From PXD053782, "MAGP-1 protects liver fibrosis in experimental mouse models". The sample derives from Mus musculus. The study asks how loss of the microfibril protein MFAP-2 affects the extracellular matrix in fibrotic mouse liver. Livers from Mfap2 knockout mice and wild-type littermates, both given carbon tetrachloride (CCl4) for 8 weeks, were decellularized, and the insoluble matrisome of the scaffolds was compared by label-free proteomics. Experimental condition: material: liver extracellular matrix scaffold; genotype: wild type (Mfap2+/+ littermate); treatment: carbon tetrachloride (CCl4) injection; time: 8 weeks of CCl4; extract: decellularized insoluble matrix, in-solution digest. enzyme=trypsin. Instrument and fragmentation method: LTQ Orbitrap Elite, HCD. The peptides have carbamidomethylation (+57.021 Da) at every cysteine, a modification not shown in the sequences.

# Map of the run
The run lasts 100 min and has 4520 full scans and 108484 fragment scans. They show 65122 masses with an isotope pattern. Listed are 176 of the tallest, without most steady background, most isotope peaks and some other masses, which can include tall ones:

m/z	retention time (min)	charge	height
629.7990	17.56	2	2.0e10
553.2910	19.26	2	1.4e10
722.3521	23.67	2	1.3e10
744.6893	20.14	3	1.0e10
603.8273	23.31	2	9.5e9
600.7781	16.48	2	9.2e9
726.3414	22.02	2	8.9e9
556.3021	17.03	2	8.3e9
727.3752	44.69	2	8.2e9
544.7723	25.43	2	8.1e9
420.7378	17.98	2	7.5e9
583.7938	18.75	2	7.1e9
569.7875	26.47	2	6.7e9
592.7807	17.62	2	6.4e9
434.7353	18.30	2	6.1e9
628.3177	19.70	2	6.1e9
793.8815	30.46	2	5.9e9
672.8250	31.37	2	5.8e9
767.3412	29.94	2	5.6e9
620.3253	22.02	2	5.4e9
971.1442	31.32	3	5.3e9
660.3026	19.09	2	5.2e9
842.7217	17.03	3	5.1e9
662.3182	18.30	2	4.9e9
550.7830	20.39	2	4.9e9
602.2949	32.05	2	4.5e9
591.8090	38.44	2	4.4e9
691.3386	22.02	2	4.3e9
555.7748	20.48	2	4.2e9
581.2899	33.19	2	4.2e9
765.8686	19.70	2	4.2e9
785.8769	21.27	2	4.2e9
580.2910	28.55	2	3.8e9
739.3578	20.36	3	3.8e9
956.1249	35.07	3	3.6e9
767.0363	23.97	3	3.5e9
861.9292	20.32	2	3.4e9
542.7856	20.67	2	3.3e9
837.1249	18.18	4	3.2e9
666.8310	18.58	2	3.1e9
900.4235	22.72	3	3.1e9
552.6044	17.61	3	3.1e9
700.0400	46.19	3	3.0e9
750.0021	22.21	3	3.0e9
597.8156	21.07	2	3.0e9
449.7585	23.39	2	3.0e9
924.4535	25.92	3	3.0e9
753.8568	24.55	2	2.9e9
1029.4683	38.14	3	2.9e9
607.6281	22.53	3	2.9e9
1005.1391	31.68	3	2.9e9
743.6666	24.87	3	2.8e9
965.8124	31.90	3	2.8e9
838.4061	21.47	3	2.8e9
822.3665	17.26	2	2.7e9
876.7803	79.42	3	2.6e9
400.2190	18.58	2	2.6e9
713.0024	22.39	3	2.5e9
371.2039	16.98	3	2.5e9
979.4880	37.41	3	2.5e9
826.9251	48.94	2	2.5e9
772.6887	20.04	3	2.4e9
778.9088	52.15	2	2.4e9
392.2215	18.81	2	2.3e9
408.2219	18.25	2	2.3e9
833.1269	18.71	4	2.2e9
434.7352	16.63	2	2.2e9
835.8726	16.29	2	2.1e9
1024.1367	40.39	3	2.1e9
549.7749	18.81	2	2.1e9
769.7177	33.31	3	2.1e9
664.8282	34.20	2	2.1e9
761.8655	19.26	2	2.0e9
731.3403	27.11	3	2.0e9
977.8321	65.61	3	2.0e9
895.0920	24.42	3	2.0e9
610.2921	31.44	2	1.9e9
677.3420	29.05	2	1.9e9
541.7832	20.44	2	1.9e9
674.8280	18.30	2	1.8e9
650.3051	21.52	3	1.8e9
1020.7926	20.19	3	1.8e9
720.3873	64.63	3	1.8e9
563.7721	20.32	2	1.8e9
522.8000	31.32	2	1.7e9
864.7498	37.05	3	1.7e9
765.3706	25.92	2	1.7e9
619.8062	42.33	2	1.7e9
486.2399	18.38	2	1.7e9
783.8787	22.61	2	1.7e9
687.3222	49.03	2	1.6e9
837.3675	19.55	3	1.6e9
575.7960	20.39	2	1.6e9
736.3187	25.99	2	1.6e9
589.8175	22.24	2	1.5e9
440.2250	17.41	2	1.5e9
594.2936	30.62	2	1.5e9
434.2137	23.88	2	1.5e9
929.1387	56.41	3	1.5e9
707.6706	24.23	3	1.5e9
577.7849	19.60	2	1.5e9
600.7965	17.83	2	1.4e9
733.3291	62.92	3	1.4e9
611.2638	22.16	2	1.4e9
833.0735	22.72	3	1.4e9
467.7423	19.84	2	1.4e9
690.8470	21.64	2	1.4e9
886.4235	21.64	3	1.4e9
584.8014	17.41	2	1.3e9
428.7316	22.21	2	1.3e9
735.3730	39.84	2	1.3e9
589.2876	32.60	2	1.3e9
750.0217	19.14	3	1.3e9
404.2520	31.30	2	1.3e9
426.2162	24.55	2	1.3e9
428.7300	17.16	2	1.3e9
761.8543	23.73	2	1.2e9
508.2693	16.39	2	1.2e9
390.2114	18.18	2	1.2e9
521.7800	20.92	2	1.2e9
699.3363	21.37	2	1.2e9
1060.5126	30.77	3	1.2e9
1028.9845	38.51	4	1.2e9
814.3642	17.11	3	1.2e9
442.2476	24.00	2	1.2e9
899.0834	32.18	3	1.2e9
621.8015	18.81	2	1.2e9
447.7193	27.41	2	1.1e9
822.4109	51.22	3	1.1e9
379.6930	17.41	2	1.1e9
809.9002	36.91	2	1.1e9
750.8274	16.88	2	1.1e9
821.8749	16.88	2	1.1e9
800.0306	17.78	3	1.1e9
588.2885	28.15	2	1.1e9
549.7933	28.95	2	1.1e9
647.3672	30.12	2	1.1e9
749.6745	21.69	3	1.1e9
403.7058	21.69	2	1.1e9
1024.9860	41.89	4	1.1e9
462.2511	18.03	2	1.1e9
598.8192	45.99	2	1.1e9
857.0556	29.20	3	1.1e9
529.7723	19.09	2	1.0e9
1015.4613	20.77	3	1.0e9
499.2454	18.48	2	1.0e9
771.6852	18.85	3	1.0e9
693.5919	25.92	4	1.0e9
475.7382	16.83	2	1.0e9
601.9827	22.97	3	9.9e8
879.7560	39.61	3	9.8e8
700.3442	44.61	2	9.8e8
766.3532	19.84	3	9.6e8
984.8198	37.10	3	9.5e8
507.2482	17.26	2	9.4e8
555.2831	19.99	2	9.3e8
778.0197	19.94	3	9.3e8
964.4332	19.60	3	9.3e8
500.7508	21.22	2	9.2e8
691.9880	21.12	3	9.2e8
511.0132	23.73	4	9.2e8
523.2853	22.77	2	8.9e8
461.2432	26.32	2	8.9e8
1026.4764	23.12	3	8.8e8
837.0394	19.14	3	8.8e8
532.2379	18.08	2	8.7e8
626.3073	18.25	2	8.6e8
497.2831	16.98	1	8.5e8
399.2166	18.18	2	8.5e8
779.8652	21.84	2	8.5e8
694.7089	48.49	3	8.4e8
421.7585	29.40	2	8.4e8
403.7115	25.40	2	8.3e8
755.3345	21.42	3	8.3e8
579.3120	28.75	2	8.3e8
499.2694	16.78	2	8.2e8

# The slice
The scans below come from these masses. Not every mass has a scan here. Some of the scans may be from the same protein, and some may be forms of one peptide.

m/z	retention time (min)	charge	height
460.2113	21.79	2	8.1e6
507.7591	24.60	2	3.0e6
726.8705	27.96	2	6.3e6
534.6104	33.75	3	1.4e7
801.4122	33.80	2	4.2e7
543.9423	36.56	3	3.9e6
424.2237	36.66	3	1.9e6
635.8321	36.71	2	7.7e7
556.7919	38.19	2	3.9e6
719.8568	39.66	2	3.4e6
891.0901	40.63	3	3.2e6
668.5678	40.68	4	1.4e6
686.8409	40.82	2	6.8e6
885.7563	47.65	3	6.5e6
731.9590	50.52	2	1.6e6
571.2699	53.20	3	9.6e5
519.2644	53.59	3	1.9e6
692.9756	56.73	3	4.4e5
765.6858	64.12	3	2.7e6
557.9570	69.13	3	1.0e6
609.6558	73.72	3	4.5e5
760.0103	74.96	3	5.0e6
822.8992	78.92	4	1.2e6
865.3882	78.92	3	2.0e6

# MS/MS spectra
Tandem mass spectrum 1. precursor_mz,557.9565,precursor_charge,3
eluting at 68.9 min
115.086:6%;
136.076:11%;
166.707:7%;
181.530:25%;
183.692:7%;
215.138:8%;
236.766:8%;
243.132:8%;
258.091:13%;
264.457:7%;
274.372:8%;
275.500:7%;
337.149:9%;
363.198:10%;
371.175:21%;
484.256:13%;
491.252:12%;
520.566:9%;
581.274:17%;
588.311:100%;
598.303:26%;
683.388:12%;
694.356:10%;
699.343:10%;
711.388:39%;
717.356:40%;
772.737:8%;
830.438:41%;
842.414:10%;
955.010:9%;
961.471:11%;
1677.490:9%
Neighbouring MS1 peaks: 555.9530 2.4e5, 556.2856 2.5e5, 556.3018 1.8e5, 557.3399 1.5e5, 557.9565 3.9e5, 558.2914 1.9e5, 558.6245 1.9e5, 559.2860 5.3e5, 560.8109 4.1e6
Possible identities:
1. PCLLNIMIEPQSTR (confidence 99%)
Source protein: 2-hydroxyacyl-CoA lyase 1 (Hacl1, Q9QXE0)
Annotated peaks:
mz,ion
215.138,internal-IE-CO
243.132,internal-IE
258.091,b2
363.198,y3
371.175,b3
484.256,b4
491.252,y4
581.274,b5-NH3
588.311,y5
598.303,b5
683.388,a6
694.356,b6-NH3
699.343,y6-H2O
711.388,b6
717.356,y6
830.438,y7
842.414,b7
961.471,y8

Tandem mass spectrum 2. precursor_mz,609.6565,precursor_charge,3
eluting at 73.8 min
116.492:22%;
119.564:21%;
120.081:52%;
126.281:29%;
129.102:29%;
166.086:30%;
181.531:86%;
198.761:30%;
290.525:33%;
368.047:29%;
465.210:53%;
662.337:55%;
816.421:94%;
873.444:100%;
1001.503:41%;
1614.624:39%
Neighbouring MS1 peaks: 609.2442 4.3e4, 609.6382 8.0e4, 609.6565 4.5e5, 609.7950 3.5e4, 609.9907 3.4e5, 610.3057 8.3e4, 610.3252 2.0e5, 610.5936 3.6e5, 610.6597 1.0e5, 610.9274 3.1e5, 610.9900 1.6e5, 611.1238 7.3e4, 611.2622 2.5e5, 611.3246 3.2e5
Possible identities:
1. (+42.01)-TTQQIVLQGPGPWGFR (confidence 90%)
Source protein: PDZ and LIM domain protein 1 (Pdlim1, O70400)
Annotated peaks:
mz,ion
120.081,Imm-F
662.337,y5
816.421,y7
873.444,y8
1001.503,y9

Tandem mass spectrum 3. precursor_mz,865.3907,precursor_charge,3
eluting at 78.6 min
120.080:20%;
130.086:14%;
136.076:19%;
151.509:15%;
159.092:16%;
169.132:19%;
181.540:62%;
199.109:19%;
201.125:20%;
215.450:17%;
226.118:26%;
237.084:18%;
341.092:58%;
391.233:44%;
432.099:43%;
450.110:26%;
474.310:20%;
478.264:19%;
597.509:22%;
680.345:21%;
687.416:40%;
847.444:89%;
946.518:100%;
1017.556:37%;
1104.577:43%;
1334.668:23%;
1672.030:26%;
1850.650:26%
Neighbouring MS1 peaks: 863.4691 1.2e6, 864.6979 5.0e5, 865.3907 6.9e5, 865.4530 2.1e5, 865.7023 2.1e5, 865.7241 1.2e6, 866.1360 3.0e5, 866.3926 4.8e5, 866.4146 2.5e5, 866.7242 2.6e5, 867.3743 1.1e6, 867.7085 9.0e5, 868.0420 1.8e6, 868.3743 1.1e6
Possible identities:
1. ECCMPPPVSMAETSAVCAAASVLR (confidence 90%)
Source protein: 2-hydroxyacyl-CoA lyase 1 (Hacl1, Q9QXE0)
Annotated peaks:
mz,ion
391.233,internal-PPPV
432.099,b3-H2O
450.110,b3
474.310,y4
478.264,internal-PPPVS
687.416,y7
847.444,y8
946.518,y9
1017.556,y10
1104.577,y11
1334.668,y13

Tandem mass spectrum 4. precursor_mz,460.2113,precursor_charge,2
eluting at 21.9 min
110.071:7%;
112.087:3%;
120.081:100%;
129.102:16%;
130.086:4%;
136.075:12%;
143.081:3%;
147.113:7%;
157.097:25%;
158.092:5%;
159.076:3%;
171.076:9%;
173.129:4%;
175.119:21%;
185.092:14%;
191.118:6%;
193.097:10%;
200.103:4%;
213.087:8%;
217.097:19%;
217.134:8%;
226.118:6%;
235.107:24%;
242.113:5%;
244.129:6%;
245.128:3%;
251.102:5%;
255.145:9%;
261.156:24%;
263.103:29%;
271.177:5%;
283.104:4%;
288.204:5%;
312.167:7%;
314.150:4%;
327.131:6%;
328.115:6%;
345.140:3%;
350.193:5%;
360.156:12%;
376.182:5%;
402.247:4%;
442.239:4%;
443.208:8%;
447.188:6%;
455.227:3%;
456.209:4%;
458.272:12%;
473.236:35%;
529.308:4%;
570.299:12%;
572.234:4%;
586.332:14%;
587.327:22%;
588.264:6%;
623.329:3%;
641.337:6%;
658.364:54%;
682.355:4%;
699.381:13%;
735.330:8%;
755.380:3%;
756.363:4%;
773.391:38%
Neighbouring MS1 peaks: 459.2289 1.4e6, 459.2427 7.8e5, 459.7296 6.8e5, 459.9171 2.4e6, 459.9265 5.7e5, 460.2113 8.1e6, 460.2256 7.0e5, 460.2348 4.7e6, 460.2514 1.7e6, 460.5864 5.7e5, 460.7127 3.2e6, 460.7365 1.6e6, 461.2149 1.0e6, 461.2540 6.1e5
Possible identities:
1. SPFDPDNK (confidence 99%)
Source protein: Sarcosine dehydrogenase, mitochondrial (Sardh, Q99LB7)
Annotated peaks:
mz,ion
120.081,Imm-F
129.102,y1-H2O
130.086,y1-NH3
147.113,y1
157.097,a2
185.092,b2
244.129,y2-NH3
261.156,y2
314.150,b3-H2O
327.131,internal-PDN
328.115,internal-DPD
360.156,internal-PFD
376.182,y3
447.188,b4
455.227,y4-H2O
456.209,y4-NH3
473.236,y4
572.234,internal-PFDPD
588.264,y5
735.330,y6

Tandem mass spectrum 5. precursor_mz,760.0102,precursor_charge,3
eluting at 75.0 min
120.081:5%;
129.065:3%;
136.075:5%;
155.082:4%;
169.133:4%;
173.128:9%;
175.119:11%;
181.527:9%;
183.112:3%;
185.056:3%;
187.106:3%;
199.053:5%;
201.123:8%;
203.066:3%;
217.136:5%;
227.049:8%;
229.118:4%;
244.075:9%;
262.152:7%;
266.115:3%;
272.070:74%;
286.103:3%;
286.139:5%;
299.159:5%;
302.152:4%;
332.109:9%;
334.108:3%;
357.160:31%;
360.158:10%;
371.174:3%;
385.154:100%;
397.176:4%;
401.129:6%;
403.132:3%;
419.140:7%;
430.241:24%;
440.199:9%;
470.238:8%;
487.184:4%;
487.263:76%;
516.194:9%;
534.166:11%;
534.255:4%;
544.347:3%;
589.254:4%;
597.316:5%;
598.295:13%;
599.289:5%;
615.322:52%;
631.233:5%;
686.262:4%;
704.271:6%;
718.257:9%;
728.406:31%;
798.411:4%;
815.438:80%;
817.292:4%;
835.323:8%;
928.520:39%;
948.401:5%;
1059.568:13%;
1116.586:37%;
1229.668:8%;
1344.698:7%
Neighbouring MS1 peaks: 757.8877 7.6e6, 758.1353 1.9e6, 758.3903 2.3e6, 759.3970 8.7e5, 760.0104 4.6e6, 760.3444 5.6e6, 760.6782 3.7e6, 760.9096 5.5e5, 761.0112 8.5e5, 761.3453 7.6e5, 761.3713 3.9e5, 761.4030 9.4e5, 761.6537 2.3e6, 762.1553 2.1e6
Possible identities:
1. CQ(-17.03)LMDSSEDLGMLSIQGPASR (confidence 75%)
Source protein: Sarcosine dehydrogenase, mitochondrial (Sardh, Q99LB7), if the peptide is right
Annotated peaks:
mz,ion
155.082,internal-GP
173.128,internal-LS-CO
175.119,y1
183.112,internal-LS-H2O
185.056,internal-DS-H2O
201.123,internal-LS
203.066,internal-DS
229.118,internal-DL
244.075,a2
262.152,y2
272.070,b2
286.139,internal-DLG
299.159,y6-H2O++
302.152,internal-LGM
332.109,internal-SED
334.108,internal-MDS
357.160,a3
360.158,internal-LMD
385.154,b3
419.140,internal-DSSE
430.241,y4
470.238,y5-NH3
487.263,y5
516.194,b4
597.316,y6-H2O
598.295,y6-NH3
615.322,y6
718.257,b6
728.406,y7
798.411,y8-NH3
815.438,y8
928.520,y9
1059.568,y10
1116.586,y11
1229.668,y12
1344.698,y13

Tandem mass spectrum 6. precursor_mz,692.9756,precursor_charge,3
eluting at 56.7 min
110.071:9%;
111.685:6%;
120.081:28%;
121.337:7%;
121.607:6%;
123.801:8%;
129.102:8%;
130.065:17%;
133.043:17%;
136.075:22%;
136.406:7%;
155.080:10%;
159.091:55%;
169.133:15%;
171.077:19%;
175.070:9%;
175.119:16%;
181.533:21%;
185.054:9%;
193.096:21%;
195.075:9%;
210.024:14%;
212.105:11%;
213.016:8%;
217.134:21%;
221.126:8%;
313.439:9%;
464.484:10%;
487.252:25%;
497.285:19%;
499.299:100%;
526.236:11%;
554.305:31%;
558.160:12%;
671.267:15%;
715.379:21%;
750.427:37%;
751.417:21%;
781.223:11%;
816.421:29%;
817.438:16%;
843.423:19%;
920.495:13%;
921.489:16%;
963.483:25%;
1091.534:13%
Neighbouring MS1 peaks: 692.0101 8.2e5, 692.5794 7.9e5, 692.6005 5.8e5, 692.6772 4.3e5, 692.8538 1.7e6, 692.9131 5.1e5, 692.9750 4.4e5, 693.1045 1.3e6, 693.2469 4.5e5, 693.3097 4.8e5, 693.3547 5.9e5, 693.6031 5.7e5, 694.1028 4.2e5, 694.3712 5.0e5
Possible identities:
1. NPDGAESPWCFTTDPNIR (confidence 90%)
Source protein: Hepatocyte growth factor (Hgf, Q08048)
Annotated peaks:
mz,ion
120.081,Imm-F
133.043,Imm-C(cam)
159.091,Imm-W
175.119,y1
195.075,b2-NH3
212.105,b2
499.299,y4
671.267,b7
715.379,y6
816.421,y7
963.483,y8

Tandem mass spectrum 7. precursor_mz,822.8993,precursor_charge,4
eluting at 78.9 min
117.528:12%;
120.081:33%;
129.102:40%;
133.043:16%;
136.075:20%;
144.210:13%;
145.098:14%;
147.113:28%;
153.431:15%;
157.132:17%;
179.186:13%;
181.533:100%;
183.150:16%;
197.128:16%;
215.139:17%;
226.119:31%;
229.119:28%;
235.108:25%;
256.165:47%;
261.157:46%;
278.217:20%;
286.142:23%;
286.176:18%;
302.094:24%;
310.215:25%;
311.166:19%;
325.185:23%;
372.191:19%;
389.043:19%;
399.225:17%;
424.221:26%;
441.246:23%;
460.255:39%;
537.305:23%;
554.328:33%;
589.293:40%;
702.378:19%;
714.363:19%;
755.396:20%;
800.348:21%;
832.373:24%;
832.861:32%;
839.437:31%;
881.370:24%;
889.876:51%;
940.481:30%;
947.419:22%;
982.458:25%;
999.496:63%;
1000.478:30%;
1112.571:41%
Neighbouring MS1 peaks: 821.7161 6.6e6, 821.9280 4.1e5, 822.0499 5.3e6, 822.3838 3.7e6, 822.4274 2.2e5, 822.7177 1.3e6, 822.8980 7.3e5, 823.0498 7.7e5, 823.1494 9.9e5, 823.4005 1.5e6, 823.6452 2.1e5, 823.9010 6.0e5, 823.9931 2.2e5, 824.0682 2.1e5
Possible identities:
1. AAIANLCIGDLITAIDGEDTSSM(+15.99)THLEAQNK (confidence 99%)
Source protein: PDZ and LIM domain protein 1 (Pdlim1, O70400)
Annotated peaks:
mz,ion
129.102,y1-H2O
133.043,Imm-C(cam)
147.113,y1
197.128,internal-IT-H2O
215.139,internal-IT
229.119,internal-DL
256.165,b3
261.157,y2
286.142,y5-H2O++
286.176,internal-ITA
372.191,y3-NH3
399.225,internal-IGDL
424.221,b5-NH3
441.246,b5
460.255,y4
537.305,b6-NH3
554.328,b6
589.293,y5
702.378,y6
714.363,b7
832.373,y15++
839.437,y7
881.370,y16-NH3++
889.876,y16++
940.481,y8
982.458,b10-NH3
999.496,b10
1112.571,b11

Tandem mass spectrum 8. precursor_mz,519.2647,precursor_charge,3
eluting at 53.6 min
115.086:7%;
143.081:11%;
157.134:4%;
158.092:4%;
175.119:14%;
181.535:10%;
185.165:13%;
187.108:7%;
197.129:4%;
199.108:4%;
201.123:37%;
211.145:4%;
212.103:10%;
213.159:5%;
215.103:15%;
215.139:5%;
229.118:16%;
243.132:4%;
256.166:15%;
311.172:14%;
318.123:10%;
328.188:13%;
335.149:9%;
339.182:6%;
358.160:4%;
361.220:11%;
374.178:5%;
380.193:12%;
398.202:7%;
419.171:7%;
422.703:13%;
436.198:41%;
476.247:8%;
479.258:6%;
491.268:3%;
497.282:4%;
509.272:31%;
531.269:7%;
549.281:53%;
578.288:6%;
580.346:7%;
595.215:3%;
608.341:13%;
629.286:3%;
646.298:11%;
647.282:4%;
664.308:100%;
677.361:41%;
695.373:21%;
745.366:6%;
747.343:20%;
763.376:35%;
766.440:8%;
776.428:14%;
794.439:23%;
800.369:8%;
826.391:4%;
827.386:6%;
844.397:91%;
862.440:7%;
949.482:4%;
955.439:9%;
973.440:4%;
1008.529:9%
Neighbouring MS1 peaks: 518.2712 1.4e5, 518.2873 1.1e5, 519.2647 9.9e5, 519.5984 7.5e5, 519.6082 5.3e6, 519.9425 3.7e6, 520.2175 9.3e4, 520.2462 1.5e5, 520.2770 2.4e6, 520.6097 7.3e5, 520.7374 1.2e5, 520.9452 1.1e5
Possible identities:
1. AALVDLEPT(-18.01)GMDSVR (confidence 45%)
2. AALVDLEPGT(-18.01)MDSVR (confidence 25%)
The order of two neighbouring residues is in doubt.
Annotated peaks for the first candidate:
mz,ion
115.086,a2
143.081,b2
158.092,y1-NH3
175.119,y1
256.166,b3
328.188,internal-LVD
358.160,internal-DLE
361.220,y3
374.178,y7++
422.703,y8++
476.247,y4
646.298,y6-H2O
647.282,y6-NH3
664.308,y6
747.343,y7
826.391,y8-H2O
844.397,y8
955.439,y9-H2O
973.440,y9

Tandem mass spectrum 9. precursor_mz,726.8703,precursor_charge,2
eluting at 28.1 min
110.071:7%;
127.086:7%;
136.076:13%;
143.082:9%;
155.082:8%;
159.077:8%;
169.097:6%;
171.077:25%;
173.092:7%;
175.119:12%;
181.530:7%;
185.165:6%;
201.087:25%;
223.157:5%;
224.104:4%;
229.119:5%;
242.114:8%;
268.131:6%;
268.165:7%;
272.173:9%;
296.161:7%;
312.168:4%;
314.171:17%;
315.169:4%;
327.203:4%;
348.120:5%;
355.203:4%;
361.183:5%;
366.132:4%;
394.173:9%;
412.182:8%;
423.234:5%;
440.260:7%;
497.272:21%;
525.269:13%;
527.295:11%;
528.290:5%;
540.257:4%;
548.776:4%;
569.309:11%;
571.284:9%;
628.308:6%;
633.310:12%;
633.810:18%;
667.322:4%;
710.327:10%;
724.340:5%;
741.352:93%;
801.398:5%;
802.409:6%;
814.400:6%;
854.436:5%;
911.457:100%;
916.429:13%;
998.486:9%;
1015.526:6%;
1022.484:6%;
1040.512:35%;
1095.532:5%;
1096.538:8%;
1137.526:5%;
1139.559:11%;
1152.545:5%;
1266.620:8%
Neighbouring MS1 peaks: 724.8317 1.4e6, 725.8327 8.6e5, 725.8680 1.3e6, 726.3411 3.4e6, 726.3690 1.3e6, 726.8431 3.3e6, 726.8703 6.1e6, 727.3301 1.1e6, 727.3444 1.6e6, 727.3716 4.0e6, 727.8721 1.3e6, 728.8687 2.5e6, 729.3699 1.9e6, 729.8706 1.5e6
Possible identities:
1. EALVEPASESPRPA (confidence 99%)
Source protein: Na(+)/H(+) exchange regulatory cofactor NHE-RF1 (Nherf1, P70441)
Annotated peaks:
mz,ion
169.097,y2-H2O
173.092,a2
201.087,b2
296.161,b3-H2O
314.171,b3
423.234,y4-NH3
440.260,y4
527.295,y5
633.810,b12++
814.400,y8
911.457,y9
1022.484,y10-H2O
1040.512,y10
1139.559,y11
1266.620,b12

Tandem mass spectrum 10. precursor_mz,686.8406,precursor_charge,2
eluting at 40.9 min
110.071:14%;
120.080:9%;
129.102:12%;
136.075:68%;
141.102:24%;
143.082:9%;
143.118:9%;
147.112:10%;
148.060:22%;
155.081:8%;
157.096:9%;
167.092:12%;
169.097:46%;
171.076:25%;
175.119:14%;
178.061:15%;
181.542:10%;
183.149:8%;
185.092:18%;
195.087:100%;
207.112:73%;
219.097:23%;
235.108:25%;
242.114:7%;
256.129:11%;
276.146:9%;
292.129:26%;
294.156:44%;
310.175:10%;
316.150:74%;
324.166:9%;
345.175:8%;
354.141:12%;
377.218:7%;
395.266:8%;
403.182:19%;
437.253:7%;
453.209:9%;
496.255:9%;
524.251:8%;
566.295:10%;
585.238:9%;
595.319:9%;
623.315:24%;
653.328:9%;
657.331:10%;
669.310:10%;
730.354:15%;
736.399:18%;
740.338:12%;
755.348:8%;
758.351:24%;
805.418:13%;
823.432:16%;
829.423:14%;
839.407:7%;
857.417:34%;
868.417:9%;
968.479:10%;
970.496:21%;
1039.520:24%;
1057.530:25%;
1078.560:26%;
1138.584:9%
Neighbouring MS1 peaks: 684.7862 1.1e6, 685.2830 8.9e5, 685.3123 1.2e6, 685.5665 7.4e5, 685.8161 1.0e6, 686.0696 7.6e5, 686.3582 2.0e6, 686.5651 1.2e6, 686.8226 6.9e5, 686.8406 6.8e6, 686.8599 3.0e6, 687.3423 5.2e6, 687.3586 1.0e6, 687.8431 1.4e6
Possible identities:
1. AYGIESHVLSPAE (confidence 99%)
Source protein: Sarcosine dehydrogenase, mitochondrial (Sardh, Q99LB7)
Annotated peaks:
mz,ion
110.071,Imm-H
136.075,Imm-Y
141.102,internal-PA-CO
148.060,y1
157.096,internal-SP-CO
169.097,internal-PA
185.092,internal-SP
207.112,a2
219.097,y2
235.108,b2
256.129,internal-SPA
292.129,b3
316.150,y3
324.166,internal-SHV
354.141,internal-ESH
403.182,y4
437.253,internal-SHVL
453.209,internal-ESHV
730.354,a7
740.338,b7-H2O
758.351,b7
829.423,a8
839.407,b8-H2O
857.417,b8
970.496,b9
1039.520,b10-H2O
1057.530,b10
1138.584,y11

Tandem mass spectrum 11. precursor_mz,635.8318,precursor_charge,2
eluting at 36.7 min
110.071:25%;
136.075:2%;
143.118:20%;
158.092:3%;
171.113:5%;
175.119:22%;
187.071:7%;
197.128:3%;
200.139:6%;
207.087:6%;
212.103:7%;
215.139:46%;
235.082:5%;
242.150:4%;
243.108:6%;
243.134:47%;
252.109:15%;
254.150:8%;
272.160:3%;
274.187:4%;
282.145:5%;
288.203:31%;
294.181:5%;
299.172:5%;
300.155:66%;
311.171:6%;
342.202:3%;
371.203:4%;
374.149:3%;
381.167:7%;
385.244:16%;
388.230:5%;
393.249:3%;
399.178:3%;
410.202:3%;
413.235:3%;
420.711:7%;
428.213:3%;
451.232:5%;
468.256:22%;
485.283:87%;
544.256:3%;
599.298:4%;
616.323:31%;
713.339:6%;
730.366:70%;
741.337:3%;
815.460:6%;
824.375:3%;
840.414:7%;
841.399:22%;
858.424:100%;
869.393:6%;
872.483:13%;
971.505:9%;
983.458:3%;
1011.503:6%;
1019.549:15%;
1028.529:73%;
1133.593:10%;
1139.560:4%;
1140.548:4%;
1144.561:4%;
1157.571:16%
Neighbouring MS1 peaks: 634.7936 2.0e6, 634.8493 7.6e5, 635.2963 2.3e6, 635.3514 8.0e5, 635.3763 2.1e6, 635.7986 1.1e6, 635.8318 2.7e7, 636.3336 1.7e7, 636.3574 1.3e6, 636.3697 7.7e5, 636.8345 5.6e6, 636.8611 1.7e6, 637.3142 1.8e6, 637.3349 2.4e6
Possible identities:
1. IEGIQNMPNVR (confidence 99%)
Source protein: Sarcosine dehydrogenase, mitochondrial (Sardh, Q99LB7)
Annotated peaks:
mz,ion
143.118,internal-GI-CO
158.092,y1-NH3
171.113,internal-GI
175.119,y1
187.071,internal-EG
212.103,internal-PN
215.139,a2
242.150,internal-IQ
243.108,internal-QN
243.134,b2
272.160,a3
274.187,y2
282.145,b3-H2O
299.172,internal-GIQ
300.155,b3
311.171,internal-PNV
371.203,y3-NH3
374.149,internal-QNM
385.244,a4
388.230,y3
413.235,b4
428.213,internal-EGIQ
468.256,y4-NH3
485.283,y4
599.298,y5-NH3
616.323,y5
713.339,y6-NH3
730.366,y6
841.399,y7-NH3
858.424,y7
971.505,y8
1011.503,y9-NH3
1028.529,y9
1139.560,y10-H2O
1140.548,y10-NH3
1157.571,y10

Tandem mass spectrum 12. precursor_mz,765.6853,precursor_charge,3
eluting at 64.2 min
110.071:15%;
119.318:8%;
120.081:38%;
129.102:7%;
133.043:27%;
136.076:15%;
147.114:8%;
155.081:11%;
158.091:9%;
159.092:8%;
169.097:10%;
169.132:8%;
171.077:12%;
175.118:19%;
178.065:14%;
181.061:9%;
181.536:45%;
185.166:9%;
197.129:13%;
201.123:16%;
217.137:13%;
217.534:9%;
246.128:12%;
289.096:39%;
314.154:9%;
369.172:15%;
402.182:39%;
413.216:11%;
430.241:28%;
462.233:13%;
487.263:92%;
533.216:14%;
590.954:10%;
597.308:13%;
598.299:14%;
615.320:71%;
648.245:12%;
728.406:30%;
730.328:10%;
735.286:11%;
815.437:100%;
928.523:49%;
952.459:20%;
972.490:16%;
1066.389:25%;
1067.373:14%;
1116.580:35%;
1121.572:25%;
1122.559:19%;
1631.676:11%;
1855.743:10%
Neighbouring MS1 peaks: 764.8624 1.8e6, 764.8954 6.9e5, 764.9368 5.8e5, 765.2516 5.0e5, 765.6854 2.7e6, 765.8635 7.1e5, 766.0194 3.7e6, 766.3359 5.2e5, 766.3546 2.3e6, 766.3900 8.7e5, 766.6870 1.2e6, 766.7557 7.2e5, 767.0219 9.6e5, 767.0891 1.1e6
Possible identities:
1. CQLMDSSEDLGMLSIQGPASR (confidence 99%)
Source protein: Sarcosine dehydrogenase, mitochondrial (Sardh, Q99LB7)
Annotated peaks:
mz,ion
133.043,a1
155.081,internal-GP
158.091,y1-NH3
169.097,internal-PA
175.118,y1
201.123,internal-LS
289.096,b2
402.182,b3
413.216,y4-NH3
430.241,y4
487.263,y5
533.216,b4
597.308,y6-H2O
598.299,y6-NH3
615.320,y6
648.245,b5
728.406,y7
735.286,b6
815.437,y8
928.523,y9
1066.389,b9
1116.580,y11

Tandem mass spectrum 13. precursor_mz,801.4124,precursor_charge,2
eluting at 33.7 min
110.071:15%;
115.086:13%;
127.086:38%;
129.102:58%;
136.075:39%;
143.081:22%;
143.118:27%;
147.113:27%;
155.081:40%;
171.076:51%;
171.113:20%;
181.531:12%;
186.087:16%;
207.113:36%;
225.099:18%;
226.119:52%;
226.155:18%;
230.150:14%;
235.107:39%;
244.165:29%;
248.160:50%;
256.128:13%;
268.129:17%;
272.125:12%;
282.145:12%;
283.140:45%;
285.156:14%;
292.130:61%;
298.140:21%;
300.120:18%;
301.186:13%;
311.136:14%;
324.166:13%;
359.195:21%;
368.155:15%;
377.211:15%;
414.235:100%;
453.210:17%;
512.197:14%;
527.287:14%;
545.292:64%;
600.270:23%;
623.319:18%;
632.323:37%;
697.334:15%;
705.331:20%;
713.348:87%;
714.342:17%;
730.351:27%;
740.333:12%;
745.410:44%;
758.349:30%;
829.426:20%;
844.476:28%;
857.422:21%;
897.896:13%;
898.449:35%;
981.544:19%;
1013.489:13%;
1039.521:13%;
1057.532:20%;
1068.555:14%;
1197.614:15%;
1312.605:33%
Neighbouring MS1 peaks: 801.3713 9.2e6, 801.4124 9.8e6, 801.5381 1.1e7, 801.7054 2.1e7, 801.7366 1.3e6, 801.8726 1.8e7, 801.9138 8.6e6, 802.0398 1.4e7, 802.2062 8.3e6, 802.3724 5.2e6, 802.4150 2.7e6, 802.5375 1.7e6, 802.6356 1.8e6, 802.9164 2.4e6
Against scan 10, the neutral mass is about 229.14 Da heavier. Recurring here: that scan's b2, b3, b7, b8 and b10. Moved by the same mass: scan 10's y3 to 545.292 (y5 here), y4 to 632.323 (y6 here).
Possible identities:
1. AYGIESHVLSPAETK (confidence 99%)
Source protein: Sarcosine dehydrogenase, mitochondrial (Sardh, Q99LB7)
Annotated peaks:
mz,ion
110.071,Imm-H
129.102,y1-H2O
136.075,Imm-Y
143.118,internal-GI-CO
147.113,y1
171.113,internal-GI
207.113,a2
225.099,internal-SH
230.150,y2-H2O
235.107,b2
248.160,y2
256.128,internal-SPA
292.130,b3
298.140,internal-PAE
324.166,internal-SHV
359.195,y3-H2O
414.235,y8-NH3++
453.210,internal-ESHV
527.287,y5-H2O
545.292,y5
632.323,y6
730.351,a7
740.333,b7-H2O
745.410,y7
758.349,b7
829.426,a8
844.476,y8
857.422,b8
981.544,y9
1039.521,b10-H2O
1057.532,b10
1068.555,y10
1197.614,y11

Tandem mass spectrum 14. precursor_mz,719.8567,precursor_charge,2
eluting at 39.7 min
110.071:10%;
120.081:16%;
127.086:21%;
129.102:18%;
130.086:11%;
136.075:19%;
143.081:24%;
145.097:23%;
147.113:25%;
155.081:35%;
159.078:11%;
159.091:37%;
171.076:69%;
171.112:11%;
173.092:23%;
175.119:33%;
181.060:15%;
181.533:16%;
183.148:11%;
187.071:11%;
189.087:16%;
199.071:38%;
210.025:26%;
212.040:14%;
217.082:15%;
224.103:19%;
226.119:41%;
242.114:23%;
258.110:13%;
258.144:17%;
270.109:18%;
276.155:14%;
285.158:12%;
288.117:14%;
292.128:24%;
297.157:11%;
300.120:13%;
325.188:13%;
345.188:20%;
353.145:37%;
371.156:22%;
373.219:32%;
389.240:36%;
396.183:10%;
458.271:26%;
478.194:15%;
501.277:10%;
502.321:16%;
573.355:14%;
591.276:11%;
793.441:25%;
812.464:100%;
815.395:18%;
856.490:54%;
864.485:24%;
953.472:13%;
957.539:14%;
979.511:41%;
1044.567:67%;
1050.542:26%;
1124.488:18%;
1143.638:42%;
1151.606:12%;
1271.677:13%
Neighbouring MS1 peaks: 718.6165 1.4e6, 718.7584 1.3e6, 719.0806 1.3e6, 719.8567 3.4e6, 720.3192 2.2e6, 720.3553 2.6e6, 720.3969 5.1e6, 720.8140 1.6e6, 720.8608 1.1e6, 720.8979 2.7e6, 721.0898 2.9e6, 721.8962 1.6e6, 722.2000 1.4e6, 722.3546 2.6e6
Possible identities:
1. ESATADAGYAILEK (confidence 99%)
Source protein: RNA-binding protein 10 (Rbm10, Q99KG3)
Annotated peaks:
mz,ion
129.102,y1-H2O
130.086,y1-NH3
136.075,Imm-Y
147.113,y1
189.087,a2
199.071,b2-H2O
217.082,b2
258.110,internal-ADA
258.144,y2-H2O
270.109,b3-H2O
276.155,y2
288.117,b3
292.128,internal-AGY
371.156,b4-H2O
389.240,y3
502.321,y4
573.355,y5
793.441,y7
864.485,y8
979.511,y9
1050.542,y10
1151.606,y11
Looks chimeric with: APQVSTPTLVEAAR (2+, m/z 720.40): y1 175.119, b3 297.157, y8 856.490, y9 957.539, y10 1044.567, y11 1143.638

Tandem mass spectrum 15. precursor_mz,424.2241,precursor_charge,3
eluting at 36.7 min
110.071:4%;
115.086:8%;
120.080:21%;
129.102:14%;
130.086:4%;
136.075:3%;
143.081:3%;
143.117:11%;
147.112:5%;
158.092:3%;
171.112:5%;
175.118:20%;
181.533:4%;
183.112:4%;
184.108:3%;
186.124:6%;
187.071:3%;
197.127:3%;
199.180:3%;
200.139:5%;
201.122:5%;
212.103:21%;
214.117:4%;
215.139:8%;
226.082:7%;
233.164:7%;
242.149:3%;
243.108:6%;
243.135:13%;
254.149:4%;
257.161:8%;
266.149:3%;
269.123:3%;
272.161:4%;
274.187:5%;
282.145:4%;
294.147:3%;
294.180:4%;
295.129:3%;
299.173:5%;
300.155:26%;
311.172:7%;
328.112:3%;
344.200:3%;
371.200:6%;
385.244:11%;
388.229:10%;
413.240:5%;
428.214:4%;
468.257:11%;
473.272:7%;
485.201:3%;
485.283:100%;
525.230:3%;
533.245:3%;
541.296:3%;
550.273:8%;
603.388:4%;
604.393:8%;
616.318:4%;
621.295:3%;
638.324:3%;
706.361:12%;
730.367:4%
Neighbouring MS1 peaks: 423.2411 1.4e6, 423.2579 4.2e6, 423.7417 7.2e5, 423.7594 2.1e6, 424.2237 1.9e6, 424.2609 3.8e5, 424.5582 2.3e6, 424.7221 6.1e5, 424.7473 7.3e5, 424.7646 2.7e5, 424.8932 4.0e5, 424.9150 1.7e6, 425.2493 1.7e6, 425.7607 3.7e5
The same neutral mass as scan 11, in a different charge state and at about the same time. Recurring here: scan 11's b3, b4, y1, y2, y3, y4, y5 and y6.
Possible identities:
1. IEGIQNMPNVR (confidence 99%)
Source protein: Sarcosine dehydrogenase, mitochondrial (Sardh, Q99LB7)
Annotated peaks:
mz,ion
143.117,internal-GI-CO
158.092,y1-NH3
171.112,internal-GI
175.118,y1
184.108,internal-PN-CO
186.124,internal-NV-CO
187.071,internal-EG
212.103,internal-PN
214.117,internal-NV
215.139,a2
242.149,internal-IQ
243.108,internal-QN
243.135,b2
257.161,y2-NH3
272.161,a3
274.187,y2
282.145,b3-H2O
299.173,internal-GIQ
300.155,b3
311.172,internal-PNV
371.200,y3-NH3
385.244,a4
388.229,y3
413.240,b4
428.214,internal-EGIQ
468.257,y4-NH3
485.283,y4
541.296,b5
616.318,y5
730.367,y6

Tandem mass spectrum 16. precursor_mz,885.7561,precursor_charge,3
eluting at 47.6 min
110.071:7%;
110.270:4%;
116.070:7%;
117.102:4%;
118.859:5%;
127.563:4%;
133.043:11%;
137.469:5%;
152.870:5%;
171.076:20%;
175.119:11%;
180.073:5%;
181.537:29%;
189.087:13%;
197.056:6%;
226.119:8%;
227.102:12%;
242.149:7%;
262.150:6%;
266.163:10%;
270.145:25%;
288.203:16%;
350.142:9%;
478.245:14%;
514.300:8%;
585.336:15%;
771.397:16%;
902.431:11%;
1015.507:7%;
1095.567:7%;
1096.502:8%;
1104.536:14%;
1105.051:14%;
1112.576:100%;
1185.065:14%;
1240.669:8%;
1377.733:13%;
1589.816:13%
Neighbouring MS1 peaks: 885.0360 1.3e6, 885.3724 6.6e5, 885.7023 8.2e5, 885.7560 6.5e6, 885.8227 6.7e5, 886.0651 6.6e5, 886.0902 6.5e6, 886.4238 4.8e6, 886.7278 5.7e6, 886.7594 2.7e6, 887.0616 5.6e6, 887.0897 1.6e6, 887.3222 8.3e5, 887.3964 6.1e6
Possible identities:
1. STVCGPESFTPDHKPLMGEAPELR (confidence 99%)
Source protein: Sarcosine dehydrogenase, mitochondrial (Sardh, Q99LB7)
Annotated peaks:
mz,ion
110.071,Imm-H
133.043,Imm-C(cam)
171.076,b2-H2O
175.119,y1
189.087,b2
227.102,internal-PE
266.163,internal-HK
270.145,b3-H2O
288.203,y2
514.300,y4
585.336,y5
771.397,y7
902.431,y8
1104.536,y20++
1112.576,y10
1240.669,y11
1377.733,y12
1589.816,y14

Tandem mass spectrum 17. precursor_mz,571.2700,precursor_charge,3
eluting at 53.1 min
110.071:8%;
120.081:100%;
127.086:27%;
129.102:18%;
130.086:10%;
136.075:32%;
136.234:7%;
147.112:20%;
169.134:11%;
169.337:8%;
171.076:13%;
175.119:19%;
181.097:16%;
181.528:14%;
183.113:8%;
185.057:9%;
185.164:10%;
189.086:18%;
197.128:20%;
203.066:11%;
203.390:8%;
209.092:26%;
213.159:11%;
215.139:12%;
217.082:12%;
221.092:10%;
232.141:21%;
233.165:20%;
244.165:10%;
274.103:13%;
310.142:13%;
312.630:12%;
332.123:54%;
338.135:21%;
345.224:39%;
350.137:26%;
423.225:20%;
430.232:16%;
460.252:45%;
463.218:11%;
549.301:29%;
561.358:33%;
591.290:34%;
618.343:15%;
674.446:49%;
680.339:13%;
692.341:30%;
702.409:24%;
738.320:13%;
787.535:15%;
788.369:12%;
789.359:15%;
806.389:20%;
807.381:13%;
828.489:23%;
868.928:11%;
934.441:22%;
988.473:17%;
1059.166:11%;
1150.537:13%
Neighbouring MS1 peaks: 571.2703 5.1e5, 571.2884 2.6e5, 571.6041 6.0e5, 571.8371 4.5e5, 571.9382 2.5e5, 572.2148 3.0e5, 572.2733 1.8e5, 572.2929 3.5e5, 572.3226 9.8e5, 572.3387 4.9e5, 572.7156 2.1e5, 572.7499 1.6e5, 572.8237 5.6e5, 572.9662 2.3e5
Possible identities:
1. DSFIVSEGANTMDIGR (confidence 99%)
Source protein: 2-hydroxyacyl-CoA lyase 1 (Hacl1, Q9QXE0)
Annotated peaks:
mz,ion
120.081,Imm-F
175.119,y1
185.057,b2-H2O
185.164,internal-IV-CO
189.086,internal-SE-CO
203.066,b2
213.159,internal-IV
217.082,internal-SE
232.141,y2
274.103,internal-SEG
332.123,b3-H2O
345.224,y3
350.137,b3
460.252,y4
463.218,b4
591.290,y5
692.341,y6
788.369,y7-H2O
789.359,y7-NH3
806.389,y7
934.441,y9

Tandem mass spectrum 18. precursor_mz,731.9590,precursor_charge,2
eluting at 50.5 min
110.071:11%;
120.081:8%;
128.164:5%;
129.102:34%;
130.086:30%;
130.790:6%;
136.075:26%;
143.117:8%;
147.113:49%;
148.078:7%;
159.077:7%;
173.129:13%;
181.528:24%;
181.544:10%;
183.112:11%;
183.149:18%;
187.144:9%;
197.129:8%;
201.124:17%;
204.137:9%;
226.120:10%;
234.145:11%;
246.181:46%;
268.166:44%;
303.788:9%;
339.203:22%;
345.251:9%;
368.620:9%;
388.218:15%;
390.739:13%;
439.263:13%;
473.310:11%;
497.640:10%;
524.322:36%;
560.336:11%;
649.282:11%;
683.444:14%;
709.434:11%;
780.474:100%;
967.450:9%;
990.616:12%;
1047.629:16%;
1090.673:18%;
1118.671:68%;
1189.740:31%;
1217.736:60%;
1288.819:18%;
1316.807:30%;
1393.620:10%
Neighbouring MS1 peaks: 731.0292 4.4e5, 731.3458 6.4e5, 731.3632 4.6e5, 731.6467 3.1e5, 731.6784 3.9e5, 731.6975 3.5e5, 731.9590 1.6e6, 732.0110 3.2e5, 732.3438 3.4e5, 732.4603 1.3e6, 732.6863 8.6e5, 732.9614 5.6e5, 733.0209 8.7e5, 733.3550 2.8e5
Possible identities:
1. RGPVVTVAPLGAVVK (confidence 99%)
Source protein: Peroxisomal leader peptide-processing protease (Tysnd1, Q9DBA6)
Annotated peaks:
mz,ion
129.102,y1-H2O
130.086,y1-NH3
147.113,y1
173.129,internal-VT-CO
183.112,internal-VT-H2O
197.129,internal-PV
201.124,internal-VT
246.181,y2
268.166,internal-VAP
339.203,internal-APLG
345.251,y3
390.739,b8++
439.263,b9++
473.310,y5
524.322,b11++
683.444,y7
709.434,b7
780.474,b8
990.616,b10
1047.629,b11
1090.673,a12
1118.671,b12
1189.740,a13
1217.736,b13
1316.807,b14

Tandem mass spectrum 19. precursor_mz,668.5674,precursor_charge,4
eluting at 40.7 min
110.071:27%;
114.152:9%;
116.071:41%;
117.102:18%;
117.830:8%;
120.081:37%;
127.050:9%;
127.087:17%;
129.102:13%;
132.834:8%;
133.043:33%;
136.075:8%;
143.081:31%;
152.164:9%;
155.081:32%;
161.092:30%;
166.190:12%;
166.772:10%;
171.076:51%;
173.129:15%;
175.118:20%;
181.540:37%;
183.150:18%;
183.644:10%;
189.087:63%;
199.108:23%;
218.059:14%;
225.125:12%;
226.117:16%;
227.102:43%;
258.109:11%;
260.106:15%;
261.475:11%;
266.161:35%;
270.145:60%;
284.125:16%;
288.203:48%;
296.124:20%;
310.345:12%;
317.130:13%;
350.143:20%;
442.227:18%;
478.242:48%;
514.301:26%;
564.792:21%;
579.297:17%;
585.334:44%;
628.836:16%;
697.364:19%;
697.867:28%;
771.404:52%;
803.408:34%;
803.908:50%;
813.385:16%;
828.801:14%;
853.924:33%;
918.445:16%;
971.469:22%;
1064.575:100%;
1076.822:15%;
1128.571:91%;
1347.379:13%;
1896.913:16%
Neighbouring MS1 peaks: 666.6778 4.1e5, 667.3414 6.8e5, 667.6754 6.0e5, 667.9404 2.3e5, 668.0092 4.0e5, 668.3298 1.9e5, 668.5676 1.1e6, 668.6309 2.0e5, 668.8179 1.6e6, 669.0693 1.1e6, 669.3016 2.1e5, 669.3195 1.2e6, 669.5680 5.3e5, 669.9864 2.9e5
Relative to scan 16, this peptide measures about 15.99 Da heavier. Recurring here: that scan's b2, y1, y2, y4, y5 and y7. Shifted by that mass: that scan's y8 to 918.445, y10 to 1128.571.
Possible identities:
1. STVCGPESFTPDHKPLM(+15.99)GEAPELR (confidence 99%)
Source protein: Sarcosine dehydrogenase, mitochondrial (Sardh, Q99LB7)
Annotated peaks:
mz,ion
110.071,Imm-H
120.081,Imm-F
127.087,internal-GP-CO
133.043,Imm-C(cam)
155.081,internal-GP
161.092,a2
171.076,b2-H2O
175.118,y1
189.087,b2
199.108,internal-TP
218.059,internal-CG
227.102,internal-PE
258.109,internal-GEA
260.106,internal-VC
266.161,internal-HK
270.145,b3-H2O
284.125,internal-GPE
288.203,y2
317.130,internal-VCG
350.143,internal-PDH
478.242,internal-PDHK
514.301,y4
564.792,y10++
585.334,y5
628.836,y11++
697.364,y12++
697.867,y12++ 13C
771.404,y7
803.408,y14++
803.908,y14++ 13C
853.924,y15++
918.445,y8
1064.575,y10-CH4SO
1128.571,y10

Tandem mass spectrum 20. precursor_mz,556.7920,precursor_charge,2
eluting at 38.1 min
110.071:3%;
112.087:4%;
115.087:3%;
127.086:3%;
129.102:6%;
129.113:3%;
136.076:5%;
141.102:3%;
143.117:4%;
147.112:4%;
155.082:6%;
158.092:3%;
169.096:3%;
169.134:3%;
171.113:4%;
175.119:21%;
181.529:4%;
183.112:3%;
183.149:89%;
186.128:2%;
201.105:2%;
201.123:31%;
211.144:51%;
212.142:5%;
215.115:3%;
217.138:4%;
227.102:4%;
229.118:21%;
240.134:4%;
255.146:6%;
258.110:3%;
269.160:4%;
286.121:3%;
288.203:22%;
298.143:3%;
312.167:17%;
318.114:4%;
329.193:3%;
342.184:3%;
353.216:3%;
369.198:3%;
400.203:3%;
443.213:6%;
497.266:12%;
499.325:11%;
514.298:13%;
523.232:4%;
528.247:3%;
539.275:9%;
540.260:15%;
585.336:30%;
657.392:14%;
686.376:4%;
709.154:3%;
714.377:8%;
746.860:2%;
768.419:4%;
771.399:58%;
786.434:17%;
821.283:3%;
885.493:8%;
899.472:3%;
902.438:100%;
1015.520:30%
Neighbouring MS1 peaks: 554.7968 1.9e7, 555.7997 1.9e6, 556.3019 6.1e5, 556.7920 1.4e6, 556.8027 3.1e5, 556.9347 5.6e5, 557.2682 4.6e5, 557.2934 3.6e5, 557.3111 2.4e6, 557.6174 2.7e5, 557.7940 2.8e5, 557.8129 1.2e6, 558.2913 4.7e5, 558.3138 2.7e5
Relative to scan 16, the neutral mass is about 1542.68 Da lighter. Recurring here: that scan's y1, y2, y4, y5, y7 and y8.
Possible identities:
1. PLMGEAPELR (confidence 99%)
Source protein: Sarcosine dehydrogenase, mitochondrial (Sardh, Q99LB7)
Annotated peaks:
mz,ion
112.087,Imm-R-NH3
129.113,Imm-R
141.102,internal-AP-CO
158.092,y1-NH3
169.096,internal-AP
175.119,y1
183.149,a2
211.144,b2
227.102,internal-PE
258.110,internal-GEA
288.203,y2
318.114,internal-MGE
342.184,b3
443.213,y8-NH3++
497.266,y4-NH3
514.298,y4
528.247,b5
585.336,y5
714.377,y6
771.399,y7
902.438,y8
1015.520,y9

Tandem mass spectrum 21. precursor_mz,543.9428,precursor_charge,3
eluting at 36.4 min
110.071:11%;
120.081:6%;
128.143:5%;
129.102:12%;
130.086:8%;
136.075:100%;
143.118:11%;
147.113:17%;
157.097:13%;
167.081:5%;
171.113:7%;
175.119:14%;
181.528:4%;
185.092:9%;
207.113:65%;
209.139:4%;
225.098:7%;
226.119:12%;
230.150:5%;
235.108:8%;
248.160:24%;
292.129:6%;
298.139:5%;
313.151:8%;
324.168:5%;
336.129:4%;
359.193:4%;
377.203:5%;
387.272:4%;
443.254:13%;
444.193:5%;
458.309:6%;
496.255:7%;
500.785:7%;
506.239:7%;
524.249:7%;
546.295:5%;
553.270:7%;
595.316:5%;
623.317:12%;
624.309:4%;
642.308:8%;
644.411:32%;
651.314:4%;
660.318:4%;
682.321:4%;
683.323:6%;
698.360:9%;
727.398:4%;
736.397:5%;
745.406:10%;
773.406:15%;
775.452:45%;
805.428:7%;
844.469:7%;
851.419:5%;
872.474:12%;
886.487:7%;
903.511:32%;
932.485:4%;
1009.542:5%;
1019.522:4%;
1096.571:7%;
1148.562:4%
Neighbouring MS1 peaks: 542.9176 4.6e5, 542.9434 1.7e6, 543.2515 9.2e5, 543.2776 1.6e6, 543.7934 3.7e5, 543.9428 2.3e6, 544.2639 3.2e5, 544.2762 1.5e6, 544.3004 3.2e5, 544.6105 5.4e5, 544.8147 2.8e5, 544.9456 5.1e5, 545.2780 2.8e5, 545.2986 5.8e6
Compared with scan 13, this peptide measures about 28.00 Da heavier. Shared peaks include scan 13's b2, b3, y1 and y2. Shifted by that mass: that scan's y6 to 660.318, y7 to 773.406, y8 to 872.474, y9 to 1009.542, y10 to 1096.571.
Possible identities:
1. AYGIESHVLS(+27.99)PAETK (confidence 85%)
Source protein: Sarcosine dehydrogenase, mitochondrial (Sardh, Q99LB7)
Annotated peaks:
mz,ion
110.071,Imm-H
129.102,y1-H2O
130.086,y1-NH3
136.075,Imm-Y
143.118,internal-GI-CO
147.113,y1
171.113,internal-GI
207.113,a2
225.098,internal-SH
230.150,y2-H2O
235.108,b2
248.160,y2
292.129,b3
298.139,internal-PAE
324.168,internal-SHV
359.193,y3-H2O
377.203,y3
642.308,y6-H2O
660.318,y6
698.360,y13++
773.406,y7
872.474,y8
1009.542,y9
1096.571,y10

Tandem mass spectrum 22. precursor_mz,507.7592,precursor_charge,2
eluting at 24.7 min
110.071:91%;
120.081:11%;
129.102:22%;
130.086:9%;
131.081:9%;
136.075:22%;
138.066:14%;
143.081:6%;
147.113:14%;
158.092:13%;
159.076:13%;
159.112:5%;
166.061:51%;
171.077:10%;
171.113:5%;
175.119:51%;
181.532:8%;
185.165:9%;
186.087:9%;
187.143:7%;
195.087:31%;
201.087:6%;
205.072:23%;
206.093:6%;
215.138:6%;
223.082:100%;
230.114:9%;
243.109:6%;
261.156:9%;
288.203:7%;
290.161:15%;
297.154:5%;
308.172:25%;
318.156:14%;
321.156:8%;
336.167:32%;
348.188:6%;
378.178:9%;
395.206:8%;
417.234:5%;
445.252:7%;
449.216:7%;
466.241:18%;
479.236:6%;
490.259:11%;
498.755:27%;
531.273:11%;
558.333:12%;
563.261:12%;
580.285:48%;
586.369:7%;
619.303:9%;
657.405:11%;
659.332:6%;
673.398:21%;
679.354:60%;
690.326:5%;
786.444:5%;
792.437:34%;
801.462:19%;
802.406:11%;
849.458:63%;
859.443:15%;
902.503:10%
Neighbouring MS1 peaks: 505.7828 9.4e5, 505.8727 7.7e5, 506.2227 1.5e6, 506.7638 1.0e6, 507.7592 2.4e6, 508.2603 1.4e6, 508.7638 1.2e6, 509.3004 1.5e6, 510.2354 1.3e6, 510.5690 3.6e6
Possible identities:
1. (+27.99)-HGLVNAGYR (confidence 90%)
Source protein: Sarcosine dehydrogenase, mitochondrial (Sardh, Q99LB7)
Annotated peaks:
mz,ion
110.071,Imm-H
136.075,Imm-Y
138.066,a1
158.092,y1-NH3
166.061,b1
171.113,internal-GL
175.119,y1
186.087,internal-NA
195.087,a2
205.072,b2-H2O
223.082,b2
243.109,internal-NAG
308.172,a3
318.156,b3-H2O
321.156,y2-NH3
336.167,b3
378.178,y3-NH3
395.206,y3
449.216,y4-NH3
466.241,y4
498.755,precursor-H2O++
531.273,b5-H2O
563.261,y5-NH3
580.285,y5
659.332,b7-H2O
679.354,y6
792.437,y7
849.458,y8

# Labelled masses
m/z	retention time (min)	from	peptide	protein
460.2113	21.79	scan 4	SPFDPDNK	Sardh
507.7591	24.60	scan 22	(+27.99)-HGLVNAGYR	Sardh
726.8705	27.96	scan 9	EALVEPASESPRPA	Nherf1
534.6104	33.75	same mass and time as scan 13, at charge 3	AYGIESHVLSPAETK	Sardh
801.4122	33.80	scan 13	AYGIESHVLSPAETK	Sardh
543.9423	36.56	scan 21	AYGIESHVLS(+27.99)PAETK	Sardh
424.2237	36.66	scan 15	IEGIQNMPNVR	Sardh
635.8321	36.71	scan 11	IEGIQNMPNVR	Sardh
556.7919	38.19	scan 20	PLMGEAPELR	Sardh
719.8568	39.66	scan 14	ESATADAGYAILEK	Rbm10
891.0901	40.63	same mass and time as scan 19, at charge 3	STVCGPESFTPDHKPLM(+15.99)GEAPELR	Sardh
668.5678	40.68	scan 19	STVCGPESFTPDHKPLM(+15.99)GEAPELR	Sardh
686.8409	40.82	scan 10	AYGIESHVLSPAE	Sardh
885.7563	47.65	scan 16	STVCGPESFTPDHKPLMGEAPELR	Sardh
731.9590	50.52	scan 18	RGPVVTVAPLGAVVK	Tysnd1
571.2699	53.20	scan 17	DSFIVSEGANTMDIGR	Hacl1
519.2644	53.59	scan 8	AALVDLEPT(-18.01)GMDSVR (only a guess)	-
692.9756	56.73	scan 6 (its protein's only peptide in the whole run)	NPDGAESPWCFTTDPNIR	Hgf (rests on one peptide)
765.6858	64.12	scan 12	CQLMDSSEDLGMLSIQGPASR	Sardh
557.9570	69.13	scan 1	PCLLNIMIEPQSTR	Hacl1
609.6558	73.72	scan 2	(+42.01)-TTQQIVLQGPGPWGFR	Pdlim1
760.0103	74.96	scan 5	CQ(-17.03)LMDSSEDLGMLSIQGPASR (uncertain)	Sardh, if the peptide is right
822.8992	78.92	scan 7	AAIANLCIGDLITAIDGEDTSSM(+15.99)THLEAQNK	Pdlim1
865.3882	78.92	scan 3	ECCMPPPVSMAETSAVCAAASVLR	Hacl1

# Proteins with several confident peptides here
- Scans 1, 3 and 17: 3 peptides of 2-hydroxyacyl-CoA lyase 1 (Hacl1, Q9QXE0). These scans cover residues 191-214, 394-409 and 555-568 of its 581 residues.
- Scans 2 and 7: 2 peptides of PDZ and LIM domain protein 1 (Pdlim1, O70400). These scans cover residues 2-17 and 39-69 of its 327 residues.
- Scans 4, 10, 11, 12, 13, 15, 16, 19, 20, 21 and 22: 8 peptides of Sarcosine dehydrogenase, mitochondrial (Sardh, Q99LB7). These scans cover residues 175-189, 302-312, 379-402, 672-692, 759-767 and 906-913 of its 919 residues. Scan 5 may belong here too.